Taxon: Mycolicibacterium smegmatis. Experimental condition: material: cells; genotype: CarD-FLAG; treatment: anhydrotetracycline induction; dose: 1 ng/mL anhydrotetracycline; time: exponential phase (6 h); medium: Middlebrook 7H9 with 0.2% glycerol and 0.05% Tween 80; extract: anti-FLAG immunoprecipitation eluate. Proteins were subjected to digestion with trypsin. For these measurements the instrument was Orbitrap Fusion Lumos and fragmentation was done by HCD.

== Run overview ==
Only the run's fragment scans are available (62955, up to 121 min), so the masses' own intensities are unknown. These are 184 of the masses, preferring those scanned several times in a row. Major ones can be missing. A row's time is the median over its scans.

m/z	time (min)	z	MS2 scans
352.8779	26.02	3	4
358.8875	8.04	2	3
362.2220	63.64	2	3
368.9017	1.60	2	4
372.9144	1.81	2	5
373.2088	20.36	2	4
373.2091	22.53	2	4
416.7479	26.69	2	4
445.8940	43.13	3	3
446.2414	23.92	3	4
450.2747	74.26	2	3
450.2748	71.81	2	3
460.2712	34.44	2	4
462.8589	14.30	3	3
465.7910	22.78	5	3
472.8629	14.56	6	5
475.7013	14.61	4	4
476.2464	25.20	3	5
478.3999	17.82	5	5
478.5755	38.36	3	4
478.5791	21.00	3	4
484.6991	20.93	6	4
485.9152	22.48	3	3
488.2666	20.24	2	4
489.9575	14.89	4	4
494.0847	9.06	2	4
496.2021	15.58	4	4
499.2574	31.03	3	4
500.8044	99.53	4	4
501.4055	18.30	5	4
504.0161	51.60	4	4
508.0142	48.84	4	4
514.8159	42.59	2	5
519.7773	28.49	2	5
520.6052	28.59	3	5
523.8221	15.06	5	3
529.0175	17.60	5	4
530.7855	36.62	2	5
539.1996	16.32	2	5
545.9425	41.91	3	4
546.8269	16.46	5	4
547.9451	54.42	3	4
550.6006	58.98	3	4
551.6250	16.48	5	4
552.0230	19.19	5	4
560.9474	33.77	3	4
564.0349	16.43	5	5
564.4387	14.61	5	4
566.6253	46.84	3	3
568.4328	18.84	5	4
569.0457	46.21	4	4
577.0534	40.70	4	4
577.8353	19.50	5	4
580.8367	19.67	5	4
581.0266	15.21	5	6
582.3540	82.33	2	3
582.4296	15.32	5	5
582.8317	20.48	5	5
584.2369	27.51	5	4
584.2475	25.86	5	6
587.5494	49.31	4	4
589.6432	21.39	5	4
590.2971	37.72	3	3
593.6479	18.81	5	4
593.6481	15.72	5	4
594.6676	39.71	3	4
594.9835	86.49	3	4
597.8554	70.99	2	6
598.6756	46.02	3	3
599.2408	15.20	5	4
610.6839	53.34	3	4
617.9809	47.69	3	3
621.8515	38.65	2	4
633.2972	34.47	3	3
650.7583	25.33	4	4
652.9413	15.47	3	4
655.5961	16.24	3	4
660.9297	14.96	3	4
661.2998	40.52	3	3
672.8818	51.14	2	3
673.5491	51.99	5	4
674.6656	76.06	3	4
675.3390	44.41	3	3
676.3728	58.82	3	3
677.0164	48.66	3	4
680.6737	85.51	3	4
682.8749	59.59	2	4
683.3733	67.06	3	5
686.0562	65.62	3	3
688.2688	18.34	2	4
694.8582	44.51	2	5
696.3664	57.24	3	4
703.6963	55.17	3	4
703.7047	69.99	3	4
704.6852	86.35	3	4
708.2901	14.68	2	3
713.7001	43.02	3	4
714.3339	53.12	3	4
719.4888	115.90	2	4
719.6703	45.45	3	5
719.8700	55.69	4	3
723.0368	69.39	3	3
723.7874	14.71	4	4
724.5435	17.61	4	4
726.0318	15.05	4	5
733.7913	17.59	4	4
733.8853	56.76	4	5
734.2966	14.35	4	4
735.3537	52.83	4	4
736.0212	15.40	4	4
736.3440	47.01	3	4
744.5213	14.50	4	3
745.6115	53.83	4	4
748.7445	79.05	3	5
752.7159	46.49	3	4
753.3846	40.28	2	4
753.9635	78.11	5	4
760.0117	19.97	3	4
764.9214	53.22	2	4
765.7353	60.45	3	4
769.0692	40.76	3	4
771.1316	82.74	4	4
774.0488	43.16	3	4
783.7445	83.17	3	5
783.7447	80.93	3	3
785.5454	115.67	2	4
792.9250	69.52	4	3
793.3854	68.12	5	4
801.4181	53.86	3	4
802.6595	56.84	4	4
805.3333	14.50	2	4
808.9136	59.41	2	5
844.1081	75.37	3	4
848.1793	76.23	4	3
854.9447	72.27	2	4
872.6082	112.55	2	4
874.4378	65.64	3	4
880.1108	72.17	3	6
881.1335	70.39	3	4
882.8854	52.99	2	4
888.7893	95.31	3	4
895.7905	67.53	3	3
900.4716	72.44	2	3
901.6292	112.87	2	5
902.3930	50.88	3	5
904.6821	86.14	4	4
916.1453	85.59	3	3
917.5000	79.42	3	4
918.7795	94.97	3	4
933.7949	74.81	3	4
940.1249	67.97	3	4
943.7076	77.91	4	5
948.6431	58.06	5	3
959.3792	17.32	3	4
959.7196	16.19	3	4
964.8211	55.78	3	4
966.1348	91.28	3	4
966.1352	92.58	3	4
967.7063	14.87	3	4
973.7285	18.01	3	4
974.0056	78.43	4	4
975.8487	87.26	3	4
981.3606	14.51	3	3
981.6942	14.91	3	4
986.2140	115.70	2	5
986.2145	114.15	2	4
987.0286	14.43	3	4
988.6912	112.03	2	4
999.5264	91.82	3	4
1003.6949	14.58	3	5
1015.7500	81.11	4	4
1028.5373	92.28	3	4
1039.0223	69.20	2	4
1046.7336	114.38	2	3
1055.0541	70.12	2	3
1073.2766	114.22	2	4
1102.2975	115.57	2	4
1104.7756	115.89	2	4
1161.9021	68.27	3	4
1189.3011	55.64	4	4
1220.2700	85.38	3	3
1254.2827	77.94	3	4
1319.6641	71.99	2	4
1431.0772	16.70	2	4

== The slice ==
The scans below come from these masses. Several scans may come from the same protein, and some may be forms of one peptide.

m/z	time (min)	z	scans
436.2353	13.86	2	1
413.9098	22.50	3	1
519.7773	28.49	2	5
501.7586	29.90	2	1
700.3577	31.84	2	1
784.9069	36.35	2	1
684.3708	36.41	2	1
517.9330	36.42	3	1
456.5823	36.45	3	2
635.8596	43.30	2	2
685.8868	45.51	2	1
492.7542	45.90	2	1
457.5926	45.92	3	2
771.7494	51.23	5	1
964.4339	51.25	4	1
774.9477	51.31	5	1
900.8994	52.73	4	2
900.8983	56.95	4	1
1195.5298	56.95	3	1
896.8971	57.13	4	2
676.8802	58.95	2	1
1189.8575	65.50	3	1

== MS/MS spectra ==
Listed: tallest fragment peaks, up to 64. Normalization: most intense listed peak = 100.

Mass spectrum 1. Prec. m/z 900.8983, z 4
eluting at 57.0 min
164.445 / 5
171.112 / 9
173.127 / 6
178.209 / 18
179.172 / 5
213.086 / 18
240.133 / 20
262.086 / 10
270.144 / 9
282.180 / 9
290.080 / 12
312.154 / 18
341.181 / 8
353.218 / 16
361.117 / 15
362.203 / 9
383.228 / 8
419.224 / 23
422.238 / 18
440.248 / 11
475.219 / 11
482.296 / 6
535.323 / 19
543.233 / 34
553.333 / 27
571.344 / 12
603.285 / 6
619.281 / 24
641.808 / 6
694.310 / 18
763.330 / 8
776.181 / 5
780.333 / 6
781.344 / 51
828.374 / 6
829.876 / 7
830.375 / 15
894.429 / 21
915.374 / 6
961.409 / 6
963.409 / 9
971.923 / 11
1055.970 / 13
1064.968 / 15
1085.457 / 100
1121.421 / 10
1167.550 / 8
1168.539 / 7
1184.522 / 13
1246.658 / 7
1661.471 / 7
Candidates:
1. C[Carbamidomethyl]EAC[Carbamidomethyl]SGDGTIKIEM[Oxidation]NFLPDVYVPC[Carbamidomethyl]EVC[Carbamidomethyl]HGAR (0.90)
Source protein: UvrABC system protein A (uvrA, A0QYW4)
Marked peaks:
  828.37 y7
  1085.46 y9
  543.23 y9(2+)
  1184.52 y10
  781.34 y13(2+)
  829.88 y14(2+)
  290.08 b2
  361.12 b3
  915.37 b16(2+)
  971.92 b17(2+)
  963.41 b17-17(2+)
  262.09 a2
  312.15 internal PDV
  362.20 internal VYV
  475.22 internal PDVY

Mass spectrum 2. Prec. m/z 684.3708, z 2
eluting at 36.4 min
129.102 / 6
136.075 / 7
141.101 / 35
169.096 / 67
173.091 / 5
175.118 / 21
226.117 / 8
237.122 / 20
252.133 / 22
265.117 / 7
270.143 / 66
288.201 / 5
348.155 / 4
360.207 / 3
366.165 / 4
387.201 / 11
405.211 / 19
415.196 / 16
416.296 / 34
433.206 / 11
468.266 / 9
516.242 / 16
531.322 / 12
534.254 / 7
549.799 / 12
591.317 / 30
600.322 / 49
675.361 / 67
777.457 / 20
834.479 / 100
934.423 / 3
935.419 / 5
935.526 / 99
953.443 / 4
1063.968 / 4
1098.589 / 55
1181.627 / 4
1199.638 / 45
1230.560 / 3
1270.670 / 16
Candidates:
1. PATYTGVFDKIR (0.99)
Source protein: UvrABC system protein A (uvrA, A0QYW4)
Marked peaks:
  175.12 y1
  288.20 y2
  416.30 y3
  531.32 y4
  777.46 y6
  834.48 y7
  935.53 y8
  468.27 y8(2+)
  1098.59 y9
  549.80 y9(2+)
  1199.64 y10
  600.32 y10(2+)
  1270.67 y11
  169.10 b2
  270.14 b3
  433.21 b4
  534.25 b5
  1181.63 y10-18
  591.32 y10-18(2+)
  252.13 b3-18
  415.20 b4-18
  516.24 b5-18
  934.42 b9-18
  141.10 a2
  405.21 a4
  675.36 parent-18(2+)
  173.09 internal AT
  237.12 internal TY-28
  265.12 internal TY
  348.16 internal TYT-18
  366.17 internal TYT
  136.08 Imm-Y

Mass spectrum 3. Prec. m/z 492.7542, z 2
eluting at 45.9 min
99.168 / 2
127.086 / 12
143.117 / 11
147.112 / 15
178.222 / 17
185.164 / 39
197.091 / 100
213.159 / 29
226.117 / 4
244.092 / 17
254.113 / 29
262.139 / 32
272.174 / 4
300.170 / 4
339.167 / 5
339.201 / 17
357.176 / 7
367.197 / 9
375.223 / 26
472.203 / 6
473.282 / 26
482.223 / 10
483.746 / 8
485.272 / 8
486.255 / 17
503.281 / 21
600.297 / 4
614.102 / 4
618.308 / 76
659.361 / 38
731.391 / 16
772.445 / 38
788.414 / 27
Candidates:
1. VN[Ammonia-loss]GLDQLDK (0.75)
2. something unlisted (0.25)
Source protein: UvrABC system protein A (uvrA, A0QYW4), if the peptide is right
Marked peaks:
  147.11 y1
  262.14 y2
  375.22 y3
  503.28 y4
  618.31 y5
  731.39 y6
  788.41 y7
  197.09 b2
  254.11 b3
  367.20 b4
  482.22 b5
  485.27 y4-18
  486.26 y4-17
  600.30 y5-18
  226.12 a3
  339.20 a4
  483.75 parent-18(2+)
  244.09 internal DQ
  357.18 internal LDQ
  472.20 internal DQLD

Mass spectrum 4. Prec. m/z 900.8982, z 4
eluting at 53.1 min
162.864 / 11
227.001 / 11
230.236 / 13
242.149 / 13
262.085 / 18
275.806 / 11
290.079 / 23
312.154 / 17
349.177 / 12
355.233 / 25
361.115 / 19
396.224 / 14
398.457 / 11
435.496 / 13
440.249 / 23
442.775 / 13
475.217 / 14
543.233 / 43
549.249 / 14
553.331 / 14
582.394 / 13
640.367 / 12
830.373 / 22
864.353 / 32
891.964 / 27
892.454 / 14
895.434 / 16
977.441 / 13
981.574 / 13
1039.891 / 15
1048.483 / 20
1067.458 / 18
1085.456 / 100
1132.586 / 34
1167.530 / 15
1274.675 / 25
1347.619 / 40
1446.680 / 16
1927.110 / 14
The same precursor as scan 1, but 4 min earlier. Shared peaks include scan 1's b2, b3, y9 and y9(2+).
Candidates:
1. C[Carbamidomethyl]EAC[Carbamidomethyl]SGDGTIKIEM[Oxidation]NFLPDVYVPC[Carbamidomethyl]EVC[Carbamidomethyl]HGAR (0.60)
2. something unlisted (0.40)
Source protein: UvrABC system protein A (uvrA, A0QYW4), if the peptide is right
Marked peaks:
  1085.46 y9
  543.23 y9(2+)
  290.08 b2
  361.12 b3
  1067.46 y9-18
  262.09 a2
  312.15 internal PDV
  475.22 internal PDVY

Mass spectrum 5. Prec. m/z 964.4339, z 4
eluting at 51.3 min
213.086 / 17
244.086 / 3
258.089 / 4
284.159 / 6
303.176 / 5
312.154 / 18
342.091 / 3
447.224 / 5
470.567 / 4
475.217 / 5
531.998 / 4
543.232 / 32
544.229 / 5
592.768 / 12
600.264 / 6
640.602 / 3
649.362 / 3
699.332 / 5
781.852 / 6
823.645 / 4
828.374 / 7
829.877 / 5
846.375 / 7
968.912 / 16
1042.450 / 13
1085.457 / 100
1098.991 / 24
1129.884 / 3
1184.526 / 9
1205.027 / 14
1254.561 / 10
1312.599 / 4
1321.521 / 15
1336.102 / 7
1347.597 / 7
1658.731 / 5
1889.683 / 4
Compared with scan 1, the neutral mass is about 254.14 Da heavier. Recurring here: that scan's y7, y9, y9(2+), y10 and y14(2+). Shifted by that mass, divided by the ion's charge: that scan's b16(2+) to 1042.45 (b19(2+) here), b17(2+) to 1098.99 (b20(2+) here).
Candidates:
1. GGRC[Carbamidomethyl]EAC[Carbamidomethyl]SGDGTIKIEMNFLPDVYVPC[Carbamidomethyl]EVC[Carbamidomethyl]HGAR (0.90)
Source protein: UvrABC system protein A (uvrA, A0QYW4)
Marked peaks:
  303.18 y3
  600.26 y5
  699.33 y6
  828.37 y7
  1085.46 y9
  543.23 y9(2+)
  1184.53 y10
  592.77 y10(2+)
  1347.60 y11
  1658.73 y14
  829.88 y14(2+)
  1321.52 b13
  781.85 b15(2+)
  846.38 b16(2+)
  968.91 b18(2+)
  1042.45 b19(2+)
  1098.99 b20(2+)
  1205.03 b22(2+)
  1254.56 b23(2+)
  1336.10 b24(2+)
  213.09 internal PD
  258.09 internal PC[Carbamidomethyl]
  312.15 internal PDV
  475.22 internal PDVY

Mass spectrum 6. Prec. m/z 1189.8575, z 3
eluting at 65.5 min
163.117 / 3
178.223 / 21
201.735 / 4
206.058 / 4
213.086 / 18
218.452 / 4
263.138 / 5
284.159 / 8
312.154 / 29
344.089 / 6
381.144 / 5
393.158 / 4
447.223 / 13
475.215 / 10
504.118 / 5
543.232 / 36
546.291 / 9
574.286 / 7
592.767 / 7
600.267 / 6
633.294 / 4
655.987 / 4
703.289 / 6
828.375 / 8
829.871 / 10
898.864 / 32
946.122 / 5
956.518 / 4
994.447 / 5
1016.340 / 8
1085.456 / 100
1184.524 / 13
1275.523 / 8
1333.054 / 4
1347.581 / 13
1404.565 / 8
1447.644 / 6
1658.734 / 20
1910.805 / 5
Candidates:
1. C[Pyro-carbamidomethyl]EAC[Carbamidomethyl]SGDGTIKIEMNFLPDVYVPC[Carbamidomethyl]EVC[Carbamidomethyl]HGAR (0.40)
2. something unlisted (0.60)
Source protein: UvrABC system protein A (uvrA, A0QYW4), if the peptide is right
Marked peaks:
  600.27 y5
  828.38 y7
  1085.46 y9
  543.23 y9(2+)
  1184.52 y10
  592.77 y10(2+)
  1347.58 y11
  1658.73 y14
  829.87 y14(2+)
  344.09 b3
  504.12 b4
  1275.52 b12
  1404.57 b13
  898.86 b16(2+)
  1016.34 b10-18
  213.09 internal PD
  263.14 internal VY
  312.15 internal PDV
  393.16 internal MNF
  475.22 internal PDVY
  574.29 internal PDVYV

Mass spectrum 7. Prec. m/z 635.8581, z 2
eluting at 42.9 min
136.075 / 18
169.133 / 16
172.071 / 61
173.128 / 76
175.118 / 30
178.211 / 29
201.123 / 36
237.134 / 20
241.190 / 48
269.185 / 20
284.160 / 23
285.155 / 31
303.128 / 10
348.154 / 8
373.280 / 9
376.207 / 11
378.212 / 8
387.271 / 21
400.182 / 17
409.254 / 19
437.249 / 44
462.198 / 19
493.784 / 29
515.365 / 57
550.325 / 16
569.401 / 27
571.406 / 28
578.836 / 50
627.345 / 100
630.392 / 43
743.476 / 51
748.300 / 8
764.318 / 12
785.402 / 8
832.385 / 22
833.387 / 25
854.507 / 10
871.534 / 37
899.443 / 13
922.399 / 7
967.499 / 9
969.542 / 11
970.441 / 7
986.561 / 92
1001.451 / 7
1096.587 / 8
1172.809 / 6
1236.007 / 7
Candidates:
1. NGLDQLDKLVR (0.99)
Source protein: UvrABC system protein A (uvrA, A0QYW4)
Marked peaks:
  175.12 y1
  387.27 y3
  515.37 y4
  630.39 y5
  743.48 y6
  871.53 y7
  986.56 y8
  493.78 y8(2+)
  550.33 y9(2+)
  578.84 y10(2+)
  172.07 b2
  285.16 b3
  400.18 b4
  1096.59 b10
  854.51 y7-17
  969.54 y8-17
  627.35 parent-17(2+)

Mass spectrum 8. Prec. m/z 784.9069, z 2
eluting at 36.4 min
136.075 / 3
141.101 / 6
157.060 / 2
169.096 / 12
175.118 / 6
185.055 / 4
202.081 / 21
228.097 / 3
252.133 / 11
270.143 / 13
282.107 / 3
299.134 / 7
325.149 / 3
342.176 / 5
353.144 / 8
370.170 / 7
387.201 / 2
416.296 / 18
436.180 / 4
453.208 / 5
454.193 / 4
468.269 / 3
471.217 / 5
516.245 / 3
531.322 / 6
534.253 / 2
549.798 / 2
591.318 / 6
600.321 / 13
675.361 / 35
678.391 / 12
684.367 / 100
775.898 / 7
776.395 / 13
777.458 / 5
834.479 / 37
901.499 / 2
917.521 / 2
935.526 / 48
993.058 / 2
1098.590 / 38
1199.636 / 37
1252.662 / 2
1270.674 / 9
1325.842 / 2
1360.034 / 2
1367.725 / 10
Relative to scan 2, the neutral mass is about 201.07 Da heavier. Shared peaks include scan 2's y7, y8, y8(2+), y9, y9(2+), y10, y10(2+) and y11. Moved by the same mass: scan 2's b2 to 370.17 (b4 here), b3 to 471.22 (b5 here).
Candidates:
1. SNPATYTGVFDKIR (0.99)
Source protein: UvrABC system protein A (uvrA, A0QYW4)
Marked peaks:
  175.12 y1
  416.30 y3
  531.32 y4
  678.39 y5
  777.46 y6
  834.48 y7
  935.53 y8
  468.27 y8(2+)
  1098.59 y9
  549.80 y9(2+)
  1199.64 y10
  600.32 y10(2+)
  1270.67 y11
  1367.73 y12
  684.37 y12(2+)
  202.08 b2
  299.13 b3
  370.17 b4
  471.22 b5
  917.52 y8-18
  591.32 y10-18(2+)
  1252.66 y11-18
  675.36 y12-18(2+)
  185.06 b2-17
  282.11 b3-17
  353.14 b4-17
  453.21 b5-18
  454.19 b5-17
  342.18 a4
  775.90 parent-18(2+)
  776.40 parent-17(2+)
  141.10 internal PA-28
  169.10 internal PA
  252.13 internal PAT-18
  270.14 internal PAT
  534.25 internal PATYT
  136.08 Imm-Y

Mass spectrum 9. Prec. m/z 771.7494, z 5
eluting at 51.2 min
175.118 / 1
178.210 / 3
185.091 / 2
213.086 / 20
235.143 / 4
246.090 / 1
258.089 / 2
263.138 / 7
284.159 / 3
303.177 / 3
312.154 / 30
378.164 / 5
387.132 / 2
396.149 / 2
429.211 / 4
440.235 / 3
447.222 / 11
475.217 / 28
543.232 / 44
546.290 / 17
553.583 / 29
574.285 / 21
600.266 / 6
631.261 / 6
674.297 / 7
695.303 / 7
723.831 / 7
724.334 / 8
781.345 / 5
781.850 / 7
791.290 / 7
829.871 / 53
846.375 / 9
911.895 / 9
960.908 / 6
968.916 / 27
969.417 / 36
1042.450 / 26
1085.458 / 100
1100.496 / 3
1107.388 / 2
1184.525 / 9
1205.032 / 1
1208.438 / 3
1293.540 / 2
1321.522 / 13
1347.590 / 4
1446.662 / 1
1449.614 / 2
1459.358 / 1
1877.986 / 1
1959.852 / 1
Same neutral mass as scan 5, at another charge and at about the same time. Recurring here: that scan's b22(2+), y3, y5, y9, y9(2+), y10, y11 and y14(2+).
Candidates:
1. GGRC[Carbamidomethyl]EAC[Carbamidomethyl]SGDGTIKIEMNFLPDVYVPC[Carbamidomethyl]EVC[Carbamidomethyl]HGAR (0.99)
Source protein: UvrABC system protein A (uvrA, A0QYW4)
Marked peaks:
  175.12 y1
  303.18 y3
  440.24 y4
  600.27 y5
  1085.46 y9
  543.23 y9(2+)
  1184.53 y10
  1347.59 y11
  674.30 y11(2+)
  1446.66 y12
  723.83 y12(2+)
  781.35 y13(2+)
  829.87 y14(2+)
  553.58 y14(3+)
  631.26 b6
  791.29 b7
  396.15 b7(2+)
  1107.39 b11
  1208.44 b12
  1321.52 b13
  1449.61 b14
  781.85 b15(2+)
  846.38 b16(2+)
  911.90 b17(2+)
  968.92 b18(2+)
  1042.45 b19(2+)
  695.30 b19(3+)
  1205.03 b22(2+)
  185.09 internal PD-28
  213.09 internal PD
  235.14 internal VY-28
  246.09 internal MN
  258.09 internal PC[Carbamidomethyl]
  263.14 internal VY
  312.15 internal PDV
  378.16 internal DVY
  387.13 internal PC[Carbamidomethyl]E
  475.22 internal PDVY
  574.29 internal PDVYV
  724.33 y12(2+) M+1
  969.42 b18(2+) M+1

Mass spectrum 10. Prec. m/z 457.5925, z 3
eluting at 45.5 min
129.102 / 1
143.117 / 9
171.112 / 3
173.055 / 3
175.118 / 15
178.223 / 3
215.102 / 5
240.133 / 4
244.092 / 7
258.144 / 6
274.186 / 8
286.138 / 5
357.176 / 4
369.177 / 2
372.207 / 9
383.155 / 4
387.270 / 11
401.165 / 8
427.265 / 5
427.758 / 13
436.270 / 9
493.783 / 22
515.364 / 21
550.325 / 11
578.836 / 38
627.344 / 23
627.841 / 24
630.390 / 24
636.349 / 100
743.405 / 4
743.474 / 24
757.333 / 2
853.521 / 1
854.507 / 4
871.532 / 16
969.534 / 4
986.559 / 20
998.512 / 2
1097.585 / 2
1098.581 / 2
Compared with scan 7, the neutral mass is about 100.05 Da heavier. The peaks in common include scan 7's y4, y5, y6, y7, y8, y8(2+), y9(2+) and y10(2+).
Candidates:
1. VN[Deamidated]GLDQLDKLVR (0.99)
Source protein: UvrABC system protein A (uvrA, A0QYW4)
Marked peaks:
  175.12 y1
  274.19 y2
  387.27 y3
  515.36 y4
  630.39 y5
  743.47 y6
  871.53 y7
  436.27 y7(2+)
  986.56 y8
  493.78 y8(2+)
  550.33 y9(2+)
  578.84 y10(2+)
  636.35 y11(2+)
  215.10 b2
  1097.59 b10
  853.52 y7-18
  854.51 y7-17
  427.27 y7-18(2+)
  427.76 y7-17(2+)
  969.53 y8-17
  627.34 y11-18(2+)
  627.84 y11-17(2+)
  143.12 internal GL-28
  171.11 internal GL
  173.06 internal N[Deamidated]G
  244.09 internal DQ
  286.14 internal N[Deamidated]GL
  357.18 internal LDQ
  401.17 internal N[Deamidated]GLD
  1098.58 b10 M+1

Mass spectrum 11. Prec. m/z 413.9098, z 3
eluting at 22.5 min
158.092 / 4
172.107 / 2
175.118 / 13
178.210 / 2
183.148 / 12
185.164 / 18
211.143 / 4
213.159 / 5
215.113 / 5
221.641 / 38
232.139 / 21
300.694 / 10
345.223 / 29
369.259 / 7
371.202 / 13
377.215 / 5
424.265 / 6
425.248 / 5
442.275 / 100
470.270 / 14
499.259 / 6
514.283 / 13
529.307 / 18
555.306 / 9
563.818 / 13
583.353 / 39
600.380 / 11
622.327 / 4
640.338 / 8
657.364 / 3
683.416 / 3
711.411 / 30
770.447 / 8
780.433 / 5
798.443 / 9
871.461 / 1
Candidates:
1. LVRVDQSPIGR (0.99)
Source protein: UvrABC system protein A (uvrA, A0QYW4)
Marked peaks:
  175.12 y1
  232.14 y2
  345.22 y3
  442.28 y4
  221.64 y4(2+)
  529.31 y5
  657.36 y6
  871.46 y8
  514.28 y9(2+)
  563.82 y10(2+)
  213.16 b2
  369.26 b3
  583.35 b5
  711.41 b6
  798.44 b7
  158.09 y1-17
  215.11 y2-17
  424.27 y4-18
  425.25 y4-17
  640.34 y6-17
  555.31 y10-17(2+)
  780.43 b7-18
  185.16 a2
  683.42 a6
  770.45 a7
  183.15 internal PI-28
  211.14 internal PI
  371.20 internal RVD
  470.27 internal VRVD
  499.26 internal RVDQ

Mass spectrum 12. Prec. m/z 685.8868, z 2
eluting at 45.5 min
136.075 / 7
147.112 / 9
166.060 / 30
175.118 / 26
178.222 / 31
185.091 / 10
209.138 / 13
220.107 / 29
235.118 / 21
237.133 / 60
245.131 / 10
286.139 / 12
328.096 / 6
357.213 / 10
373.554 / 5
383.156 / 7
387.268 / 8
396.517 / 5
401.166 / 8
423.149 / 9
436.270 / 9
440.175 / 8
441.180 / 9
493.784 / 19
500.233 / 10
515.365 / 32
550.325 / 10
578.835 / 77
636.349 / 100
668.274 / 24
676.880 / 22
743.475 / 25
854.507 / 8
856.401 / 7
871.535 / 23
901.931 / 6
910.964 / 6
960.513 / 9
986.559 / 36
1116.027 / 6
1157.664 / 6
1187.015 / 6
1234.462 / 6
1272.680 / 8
Same neutral mass as scan 10, at another charge and at about the same time. Recurring here: scan 10's y6, y7, y7(2+), y8, y8(2+), y9(2+), y10(2+) and y11(2+).
Candidates:
1. VN[Deamidated]GLDQLDKLVR (0.99)
Source protein: UvrABC system protein A (uvrA, A0QYW4)
Marked peaks:
  175.12 y1
  387.27 y3
  515.37 y4
  743.48 y6
  871.54 y7
  436.27 y7(2+)
  986.56 y8
  493.78 y8(2+)
  550.33 y9(2+)
  578.84 y10(2+)
  636.35 y11(2+)
  500.23 b5
  856.40 b8
  854.51 y7-17
  676.88 parent-18(2+)
  286.14 internal N[Deamidated]GL
  357.21 internal LDK
  401.17 internal N[Deamidated]GLD

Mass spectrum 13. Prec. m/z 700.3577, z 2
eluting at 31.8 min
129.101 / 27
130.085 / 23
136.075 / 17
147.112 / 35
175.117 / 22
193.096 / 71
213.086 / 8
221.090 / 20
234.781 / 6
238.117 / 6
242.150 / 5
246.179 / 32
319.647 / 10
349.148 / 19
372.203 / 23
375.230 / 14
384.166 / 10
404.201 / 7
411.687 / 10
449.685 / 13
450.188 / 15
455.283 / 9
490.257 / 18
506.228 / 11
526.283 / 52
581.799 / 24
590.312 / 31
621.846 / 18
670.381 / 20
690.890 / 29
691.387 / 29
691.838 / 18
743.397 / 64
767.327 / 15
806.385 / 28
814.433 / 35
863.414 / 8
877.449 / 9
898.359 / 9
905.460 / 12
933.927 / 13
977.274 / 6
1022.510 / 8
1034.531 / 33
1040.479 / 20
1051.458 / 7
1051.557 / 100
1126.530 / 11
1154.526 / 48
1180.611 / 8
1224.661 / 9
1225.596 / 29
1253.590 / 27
Candidates:
1. GYQPGRFSFNVK (0.99)
Source protein: UvrABC system protein A (uvrA, A0QYW4)
Marked peaks:
  147.11 y1
  246.18 y2
  1051.56 y9
  526.28 y9(2+)
  590.31 y10(2+)
  221.09 b2
  349.15 b3
  806.39 b7
  1040.48 b9
  1154.53 b10
  1253.59 b11
  129.10 y1-18
  130.09 y1-17
  490.26 y4-17
  1034.53 y9-17
  581.80 y10-17(2+)
  193.10 a2
  1126.53 a10
  1225.60 a11
  691.84 parent-17(2+)
  136.08 Imm-Y

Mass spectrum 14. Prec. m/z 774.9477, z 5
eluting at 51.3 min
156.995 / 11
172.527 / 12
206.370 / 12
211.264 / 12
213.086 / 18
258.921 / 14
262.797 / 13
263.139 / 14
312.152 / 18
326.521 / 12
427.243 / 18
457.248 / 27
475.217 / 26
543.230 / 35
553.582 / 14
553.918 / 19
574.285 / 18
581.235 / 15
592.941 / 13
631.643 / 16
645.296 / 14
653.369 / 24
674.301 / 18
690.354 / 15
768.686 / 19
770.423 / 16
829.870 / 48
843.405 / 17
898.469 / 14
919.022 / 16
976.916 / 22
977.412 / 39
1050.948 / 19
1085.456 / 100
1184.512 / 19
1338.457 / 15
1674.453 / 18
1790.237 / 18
Relative to scan 9, this peptide measures about 15.99 Da heavier. Recurring here: that scan's y9, y9(2+), y10, y11(2+), y14(2+) and y14(3+). Shifted by that mass, divided by the ion's charge: scan 9's b18(2+) to 976.92.
Candidates:
1. GGRC[Carbamidomethyl]EAC[Carbamidomethyl]SGDGTIKIEM[Oxidation]NFLPDVYVPC[Carbamidomethyl]EVC[Carbamidomethyl]HGAR (0.60)
2. something unlisted (0.40)
Source protein: UvrABC system protein A (uvrA, A0QYW4), if the peptide is right
Marked peaks:
  1085.46 y9
  543.23 y9(2+)
  1184.51 y10
  674.30 y11(2+)
  829.87 y14(2+)
  553.58 y14(3+)
  976.92 b18(2+)
  312.15 internal PDV
  475.22 internal PDVY
  574.29 internal PDVYV
  553.92 y14(3+) M+1
  977.41 b18(2+) M+1

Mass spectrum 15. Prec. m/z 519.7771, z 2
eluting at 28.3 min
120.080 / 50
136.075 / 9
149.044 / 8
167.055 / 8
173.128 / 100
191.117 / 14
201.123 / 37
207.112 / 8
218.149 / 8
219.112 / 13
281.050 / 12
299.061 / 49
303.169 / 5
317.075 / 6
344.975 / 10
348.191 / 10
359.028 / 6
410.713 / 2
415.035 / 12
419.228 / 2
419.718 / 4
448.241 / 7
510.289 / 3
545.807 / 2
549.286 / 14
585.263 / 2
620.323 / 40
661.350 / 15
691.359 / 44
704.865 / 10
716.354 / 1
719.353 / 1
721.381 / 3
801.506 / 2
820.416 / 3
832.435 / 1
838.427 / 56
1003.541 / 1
Candidates:
1. SLFAATTEAK (0.99)
Source protein: UvrABC system protein A (uvrA, A0QYW4)
Marked peaks:
  218.15 y2
  448.24 y4
  549.29 y5
  620.32 y6
  691.36 y7
  838.43 y8
  419.72 y8(2+)
  201.12 b2
  348.19 b3
  419.23 b4
  820.42 y8-18
  410.71 y8-18(2+)
  173.13 a2
  191.12 internal FA-28
  219.11 internal FA
  120.08 Imm-F

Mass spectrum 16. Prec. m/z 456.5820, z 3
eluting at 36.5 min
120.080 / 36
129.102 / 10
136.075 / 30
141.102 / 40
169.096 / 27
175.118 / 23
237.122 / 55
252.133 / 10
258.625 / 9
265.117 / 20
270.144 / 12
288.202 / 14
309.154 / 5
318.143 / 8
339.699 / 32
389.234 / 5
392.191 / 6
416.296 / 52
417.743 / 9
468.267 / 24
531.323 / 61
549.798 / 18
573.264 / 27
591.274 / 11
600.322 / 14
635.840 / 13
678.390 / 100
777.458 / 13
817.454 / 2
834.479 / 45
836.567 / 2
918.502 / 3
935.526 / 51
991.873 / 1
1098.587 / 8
The same neutral mass as scan 2, at another charge and at about the same time. The peaks in common include that scan's y4, y6, y7, y8, y8(2+), y9, y9(2+) and y10(2+).
Candidates:
1. PATYTGVFDKIR (0.99)
Source protein: UvrABC system protein A (uvrA, A0QYW4)
Marked peaks:
  175.12 y1
  288.20 y2
  416.30 y3
  531.32 y4
  678.39 y5
  339.70 y5(2+)
  777.46 y6
  389.23 y6(2+)
  834.48 y7
  417.74 y7(2+)
  935.53 y8
  468.27 y8(2+)
  1098.59 y9
  549.80 y9(2+)
  600.32 y10(2+)
  635.84 y11(2+)
  169.10 b2
  270.14 b3
  591.27 b6
  817.45 y7-17
  918.50 y8-17
  252.13 b3-18
  573.26 b6-18
  141.10 a2
  237.12 internal TY-28
  265.12 internal TY
  120.08 Imm-F
  136.08 Imm-Y

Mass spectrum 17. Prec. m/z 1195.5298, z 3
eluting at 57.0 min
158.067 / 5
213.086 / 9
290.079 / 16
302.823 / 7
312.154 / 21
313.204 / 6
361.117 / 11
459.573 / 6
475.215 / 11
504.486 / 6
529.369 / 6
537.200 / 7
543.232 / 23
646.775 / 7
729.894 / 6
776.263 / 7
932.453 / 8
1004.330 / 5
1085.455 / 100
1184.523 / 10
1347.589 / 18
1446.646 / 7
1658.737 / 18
Compared with scan 1, this peptide measures about 16.00 Da lighter. Shared peaks include scan 1's b2, b3, y9, y9(2+) and y10.
Candidates:
1. C[Carbamidomethyl]EAC[Carbamidomethyl]SGDGTIKIEMNFLPDVYVPC[Carbamidomethyl]EVC[Carbamidomethyl]HGAR (0.90)
Source protein: UvrABC system protein A (uvrA, A0QYW4)
Marked peaks:
  1085.46 y9
  543.23 y9(2+)
  1184.52 y10
  1347.59 y11
  1446.65 y12
  1658.74 y14
  290.08 b2
  361.12 b3
  646.78 b12(2+)
  213.09 internal PD
  312.15 internal PDV
  475.22 internal PDVY

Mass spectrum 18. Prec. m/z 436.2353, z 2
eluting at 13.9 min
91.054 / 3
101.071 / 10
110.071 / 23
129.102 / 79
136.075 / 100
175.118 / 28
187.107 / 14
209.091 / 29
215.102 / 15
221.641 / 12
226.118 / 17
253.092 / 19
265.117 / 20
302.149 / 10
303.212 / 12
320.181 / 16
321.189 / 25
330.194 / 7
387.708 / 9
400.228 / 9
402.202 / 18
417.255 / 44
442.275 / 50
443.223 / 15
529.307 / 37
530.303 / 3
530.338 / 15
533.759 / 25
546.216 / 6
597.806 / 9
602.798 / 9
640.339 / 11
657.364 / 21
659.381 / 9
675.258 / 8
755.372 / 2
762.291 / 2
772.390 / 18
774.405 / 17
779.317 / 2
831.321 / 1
Relative to scan 11, the neutral mass is about 368.25 Da lighter. Shared peaks include that scan's y1, y4, y4(2+), y5 and y6. Moved by the same mass: that scan's b5 to 215.10 (b2 here).
Candidates:
1. VDQSPIGR (0.99)
Source protein: UvrABC system protein A (uvrA, A0QYW4)
Marked peaks:
  175.12 y1
  442.28 y4
  221.64 y4(2+)
  529.31 y5
  657.36 y6
  772.39 y7
  215.10 b2
  320.18 y6-18(2+)
  187.11 a2
  101.07 Imm-Q

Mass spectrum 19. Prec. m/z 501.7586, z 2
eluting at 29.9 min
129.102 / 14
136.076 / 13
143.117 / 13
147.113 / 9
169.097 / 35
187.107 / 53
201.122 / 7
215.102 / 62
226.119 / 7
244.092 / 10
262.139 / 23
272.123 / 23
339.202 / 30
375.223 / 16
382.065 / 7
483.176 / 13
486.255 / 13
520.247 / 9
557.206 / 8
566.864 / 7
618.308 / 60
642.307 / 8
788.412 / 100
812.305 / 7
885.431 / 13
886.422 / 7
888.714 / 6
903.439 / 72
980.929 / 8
Compared with scan 10, the neutral mass is about 368.25 Da lighter. Shared peaks include scan 10's b2. Shifted by that mass: scan 10's y4 to 147.11 (y1 here), y5 to 262.14 (y2 here), y6 to 375.22 (y3 here), y8 to 618.31 (y5 here).
Candidates:
1. VN[Deamidated]GLDQLDK (0.99)
Source protein: UvrABC system protein A (uvrA, A0QYW4)
Marked peaks:
  147.11 y1
  262.14 y2
  375.22 y3
  618.31 y5
  788.41 y7
  903.44 y8
  215.10 b2
  272.12 b3
  129.10 y1-18
  486.26 y4-17
  885.43 y8-18
  187.11 a2
  244.09 internal DQ

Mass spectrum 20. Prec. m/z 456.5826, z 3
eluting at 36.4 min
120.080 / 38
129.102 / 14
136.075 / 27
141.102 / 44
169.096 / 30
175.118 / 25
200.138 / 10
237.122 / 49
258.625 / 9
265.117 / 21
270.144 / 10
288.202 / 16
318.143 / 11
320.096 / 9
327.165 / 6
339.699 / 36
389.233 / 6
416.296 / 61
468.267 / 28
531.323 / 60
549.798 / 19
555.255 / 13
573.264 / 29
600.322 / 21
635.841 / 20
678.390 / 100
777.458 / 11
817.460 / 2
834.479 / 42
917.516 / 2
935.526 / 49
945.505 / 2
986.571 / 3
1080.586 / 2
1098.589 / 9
Same neutral mass as scan 2, at another charge and at about the same time. Shared peaks include scan 2's y4, y6, y7, y8, y8(2+), y9, y9(2+) and y10(2+).
Candidates:
1. PATYTGVFDKIR (0.99)
Source protein: UvrABC system protein A (uvrA, A0QYW4)
Marked peaks:
  175.12 y1
  288.20 y2
  416.30 y3
  531.32 y4
  678.39 y5
  339.70 y5(2+)
  777.46 y6
  389.23 y6(2+)
  834.48 y7
  935.53 y8
  468.27 y8(2+)
  1098.59 y9
  549.80 y9(2+)
  600.32 y10(2+)
  635.84 y11(2+)
  169.10 b2
  270.14 b3
  200.14 y3-17(2+)
  817.46 y7-17
  917.52 y8-18
  1080.59 y9-18
  573.26 b6-18
  141.10 a2
  237.12 internal TY-28
  265.12 internal TY
  120.08 Imm-F
  136.08 Imm-Y

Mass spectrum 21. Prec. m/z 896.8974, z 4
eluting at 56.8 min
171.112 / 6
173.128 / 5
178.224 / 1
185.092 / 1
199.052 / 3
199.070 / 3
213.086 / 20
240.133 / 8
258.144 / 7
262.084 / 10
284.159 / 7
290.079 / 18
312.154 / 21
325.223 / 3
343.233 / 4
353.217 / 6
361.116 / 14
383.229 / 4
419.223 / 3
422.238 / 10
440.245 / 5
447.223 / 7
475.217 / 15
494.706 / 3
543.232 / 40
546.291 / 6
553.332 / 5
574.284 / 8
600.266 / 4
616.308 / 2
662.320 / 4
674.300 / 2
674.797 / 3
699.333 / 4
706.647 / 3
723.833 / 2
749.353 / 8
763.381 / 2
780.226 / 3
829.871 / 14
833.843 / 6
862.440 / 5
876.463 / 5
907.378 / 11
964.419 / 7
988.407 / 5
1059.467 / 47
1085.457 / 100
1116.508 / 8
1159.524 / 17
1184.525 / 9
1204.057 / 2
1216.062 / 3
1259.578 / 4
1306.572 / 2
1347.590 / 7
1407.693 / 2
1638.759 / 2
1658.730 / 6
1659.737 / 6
The same neutral mass as scan 17, at another charge and at about the same time. Shared peaks include that scan's b2, b3, y9, y9(2+), y10, y11 and y14.
Candidates:
1. C[Carbamidomethyl]EAC[Carbamidomethyl]SGDGTIKIEMNFLPDVYVPC[Carbamidomethyl]EVC[Carbamidomethyl]HGAR (0.90)
Source protein: UvrABC system protein A (uvrA, A0QYW4)
Marked peaks:
  600.27 y5
  699.33 y6
  988.41 y8
  494.71 y8(2+)
  1085.46 y9
  543.23 y9(2+)
  1184.53 y10
  1347.59 y11
  674.30 y11(2+)
  723.83 y12(2+)
  1658.73 y14
  829.87 y14(2+)
  290.08 b2
  361.12 b3
  780.23 b7
  833.84 b15(2+)
  907.38 b16(2+)
  262.08 a2
  185.09 internal PD-28
  213.09 internal PD
  312.15 internal PDV
  325.22 internal TIK-18
  343.23 internal TIK
  475.22 internal PDVY
  574.28 internal PDVYV
  674.80 y11(2+) M+1
  1659.74 y14 M+1

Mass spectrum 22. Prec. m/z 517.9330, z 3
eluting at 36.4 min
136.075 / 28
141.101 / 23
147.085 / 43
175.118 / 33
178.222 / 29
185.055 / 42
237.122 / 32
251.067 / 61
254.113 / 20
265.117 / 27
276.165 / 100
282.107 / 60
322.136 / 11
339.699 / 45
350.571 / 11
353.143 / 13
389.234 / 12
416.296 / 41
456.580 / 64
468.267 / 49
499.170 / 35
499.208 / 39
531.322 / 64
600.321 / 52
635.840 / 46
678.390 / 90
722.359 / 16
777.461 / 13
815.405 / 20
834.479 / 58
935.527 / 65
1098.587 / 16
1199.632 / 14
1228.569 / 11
Against scan 8, this peptide measures about 17.02 Da lighter. The peaks in common include that scan's y5, y6, y7, y8, y8(2+), y9, y10 and y10(2+). Shifted by that mass: scan 8's b2 to 185.06, b3 to 282.11, b4 to 353.14.
Candidates:
1. SN[Ammonia-loss]PATYTGVFDKIR (0.75)
2. something unlisted (0.25)
Source protein: UvrABC system protein A (uvrA, A0QYW4), if the peptide is right
Marked peaks:
  175.12 y1
  416.30 y3
  531.32 y4
  678.39 y5
  339.70 y5(2+)
  777.46 y6
  389.23 y6(2+)
  834.48 y7
  935.53 y8
  468.27 y8(2+)
  1098.59 y9
  1199.63 y10
  600.32 y10(2+)
  635.84 y11(2+)
  456.58 y12(3+)
  185.06 b2
  282.11 b3
  353.14 b4
  254.11 a3
  237.12 internal TY-28
  265.12 internal TY
  322.14 internal YTG
  136.08 Imm-Y

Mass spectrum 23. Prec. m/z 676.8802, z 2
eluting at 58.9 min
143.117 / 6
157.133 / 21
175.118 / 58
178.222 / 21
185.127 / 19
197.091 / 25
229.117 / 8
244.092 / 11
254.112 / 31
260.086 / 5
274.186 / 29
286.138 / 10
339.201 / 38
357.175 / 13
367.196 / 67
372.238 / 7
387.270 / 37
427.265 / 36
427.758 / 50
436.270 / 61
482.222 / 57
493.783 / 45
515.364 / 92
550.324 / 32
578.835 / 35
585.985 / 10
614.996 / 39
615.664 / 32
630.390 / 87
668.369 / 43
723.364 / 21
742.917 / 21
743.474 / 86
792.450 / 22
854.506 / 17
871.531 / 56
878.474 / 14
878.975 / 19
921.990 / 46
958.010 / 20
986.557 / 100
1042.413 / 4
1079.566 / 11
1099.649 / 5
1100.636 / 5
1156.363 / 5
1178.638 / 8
Relative to scan 10, this peptide measures about 18.01 Da lighter. The peaks in common include scan 10's y5, y6, y7, y7(2+), y8, y8(2+), y9(2+) and y10(2+). Moved by the same mass: scan 10's b2 to 197.09, b10 to 1079.57.
Candidates:
1. VN[Ammonia-loss]GLDQLDKLVR (0.75)
2. something unlisted (0.25)
Source protein: UvrABC system protein A (uvrA, A0QYW4), if the peptide is right
Marked peaks:
  175.12 y1
  274.19 y2
  387.27 y3
  515.36 y4
  630.39 y5
  743.47 y6
  372.24 y6(2+)
  871.53 y7
  436.27 y7(2+)
  986.56 y8
  493.78 y8(2+)
  1099.65 y9
  550.32 y9(2+)
  578.84 y10(2+)
  197.09 b2
  254.11 b3
  367.20 b4
  482.22 b5
  723.36 b7
  1079.57 b10
  1178.64 b11
  854.51 y7-17
  427.27 y7-18(2+)
  427.76 y7-17(2+)
  339.20 a4
  668.37 parent-17(2+)
  229.12 internal LD
  244.09 internal DQ
  286.14 internal GLD
  357.18 internal LDQ

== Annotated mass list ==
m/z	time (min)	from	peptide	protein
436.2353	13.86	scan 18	VDQSPIGR	uvrA
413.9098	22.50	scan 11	LVRVDQSPIGR	uvrA
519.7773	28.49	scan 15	SLFAATTEAK	uvrA
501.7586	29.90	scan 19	VN[Deamidated]GLDQLDK	uvrA
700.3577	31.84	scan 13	GYQPGRFSFNVK	uvrA
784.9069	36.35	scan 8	SNPATYTGVFDKIR	uvrA
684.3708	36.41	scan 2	PATYTGVFDKIR	uvrA
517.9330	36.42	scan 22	SN[Ammonia-loss]PATYTGVFDKIR (uncertain)	uvrA, if the peptide is right
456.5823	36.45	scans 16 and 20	PATYTGVFDKIR	uvrA
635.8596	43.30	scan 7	NGLDQLDKLVR	uvrA
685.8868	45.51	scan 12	VN[Deamidated]GLDQLDKLVR	uvrA
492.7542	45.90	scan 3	VN[Ammonia-loss]GLDQLDK (uncertain)	uvrA, if the peptide is right
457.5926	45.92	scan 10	VN[Deamidated]GLDQLDKLVR	uvrA
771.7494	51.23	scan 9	GGRC[Carbamidomethyl]EAC[Carbamidomethyl]SGDGTIKIEMNFLPDVYVPC[Carbamidomethyl]EVC[Carbamidomethyl]HGAR	uvrA
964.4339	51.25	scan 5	GGRC[Carbamidomethyl]EAC[Carbamidomethyl]SGDGTIKIEMNFLPDVYVPC[Carbamidomethyl]EVC[Carbamidomethyl]HGAR	uvrA
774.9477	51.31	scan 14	GGRC[Carbamidomethyl]EAC[Carbamidomethyl]SGDGTIKIEM[Oxidation]NFLPDVYVPC[Carbamidomethyl]EVC[Carbamidomethyl]HGAR (uncertain)	uvrA, if the peptide is right
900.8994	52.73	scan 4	C[Carbamidomethyl]EAC[Carbamidomethyl]SGDGTIKIEM[Oxidation]NFLPDVYVPC[Carbamidomethyl]EVC[Carbamidomethyl]HGAR (uncertain)	uvrA, if the peptide is right
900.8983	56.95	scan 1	C[Carbamidomethyl]EAC[Carbamidomethyl]SGDGTIKIEM[Oxidation]NFLPDVYVPC[Carbamidomethyl]EVC[Carbamidomethyl]HGAR	uvrA
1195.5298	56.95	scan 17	C[Carbamidomethyl]EAC[Carbamidomethyl]SGDGTIKIEMNFLPDVYVPC[Carbamidomethyl]EVC[Carbamidomethyl]HGAR	uvrA
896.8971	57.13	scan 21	C[Carbamidomethyl]EAC[Carbamidomethyl]SGDGTIKIEMNFLPDVYVPC[Carbamidomethyl]EVC[Carbamidomethyl]HGAR	uvrA
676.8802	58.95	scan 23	VN[Ammonia-loss]GLDQLDKLVR (uncertain)	uvrA, if the peptide is right
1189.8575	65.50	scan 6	C[Pyro-carbamidomethyl]EAC[Carbamidomethyl]SGDGTIKIEMNFLPDVYVPC[Carbamidomethyl]EVC[Carbamidomethyl]HGAR (only a guess)	uvrA, if the peptide is right

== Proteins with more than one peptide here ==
- Scans 1, 2, 5, 7, 8, 9, 10, 11, 12, 13, 15, 16, 17, 18, 19, 20 and 21: 11 peptides of UvrABC system protein A (uvrA, A0QYW4). These scans cover residues 686-705, 709-732 and 735-780 of its 964 residues. Scans 3, 4, 6, 14, 22 and 23 may belong here too.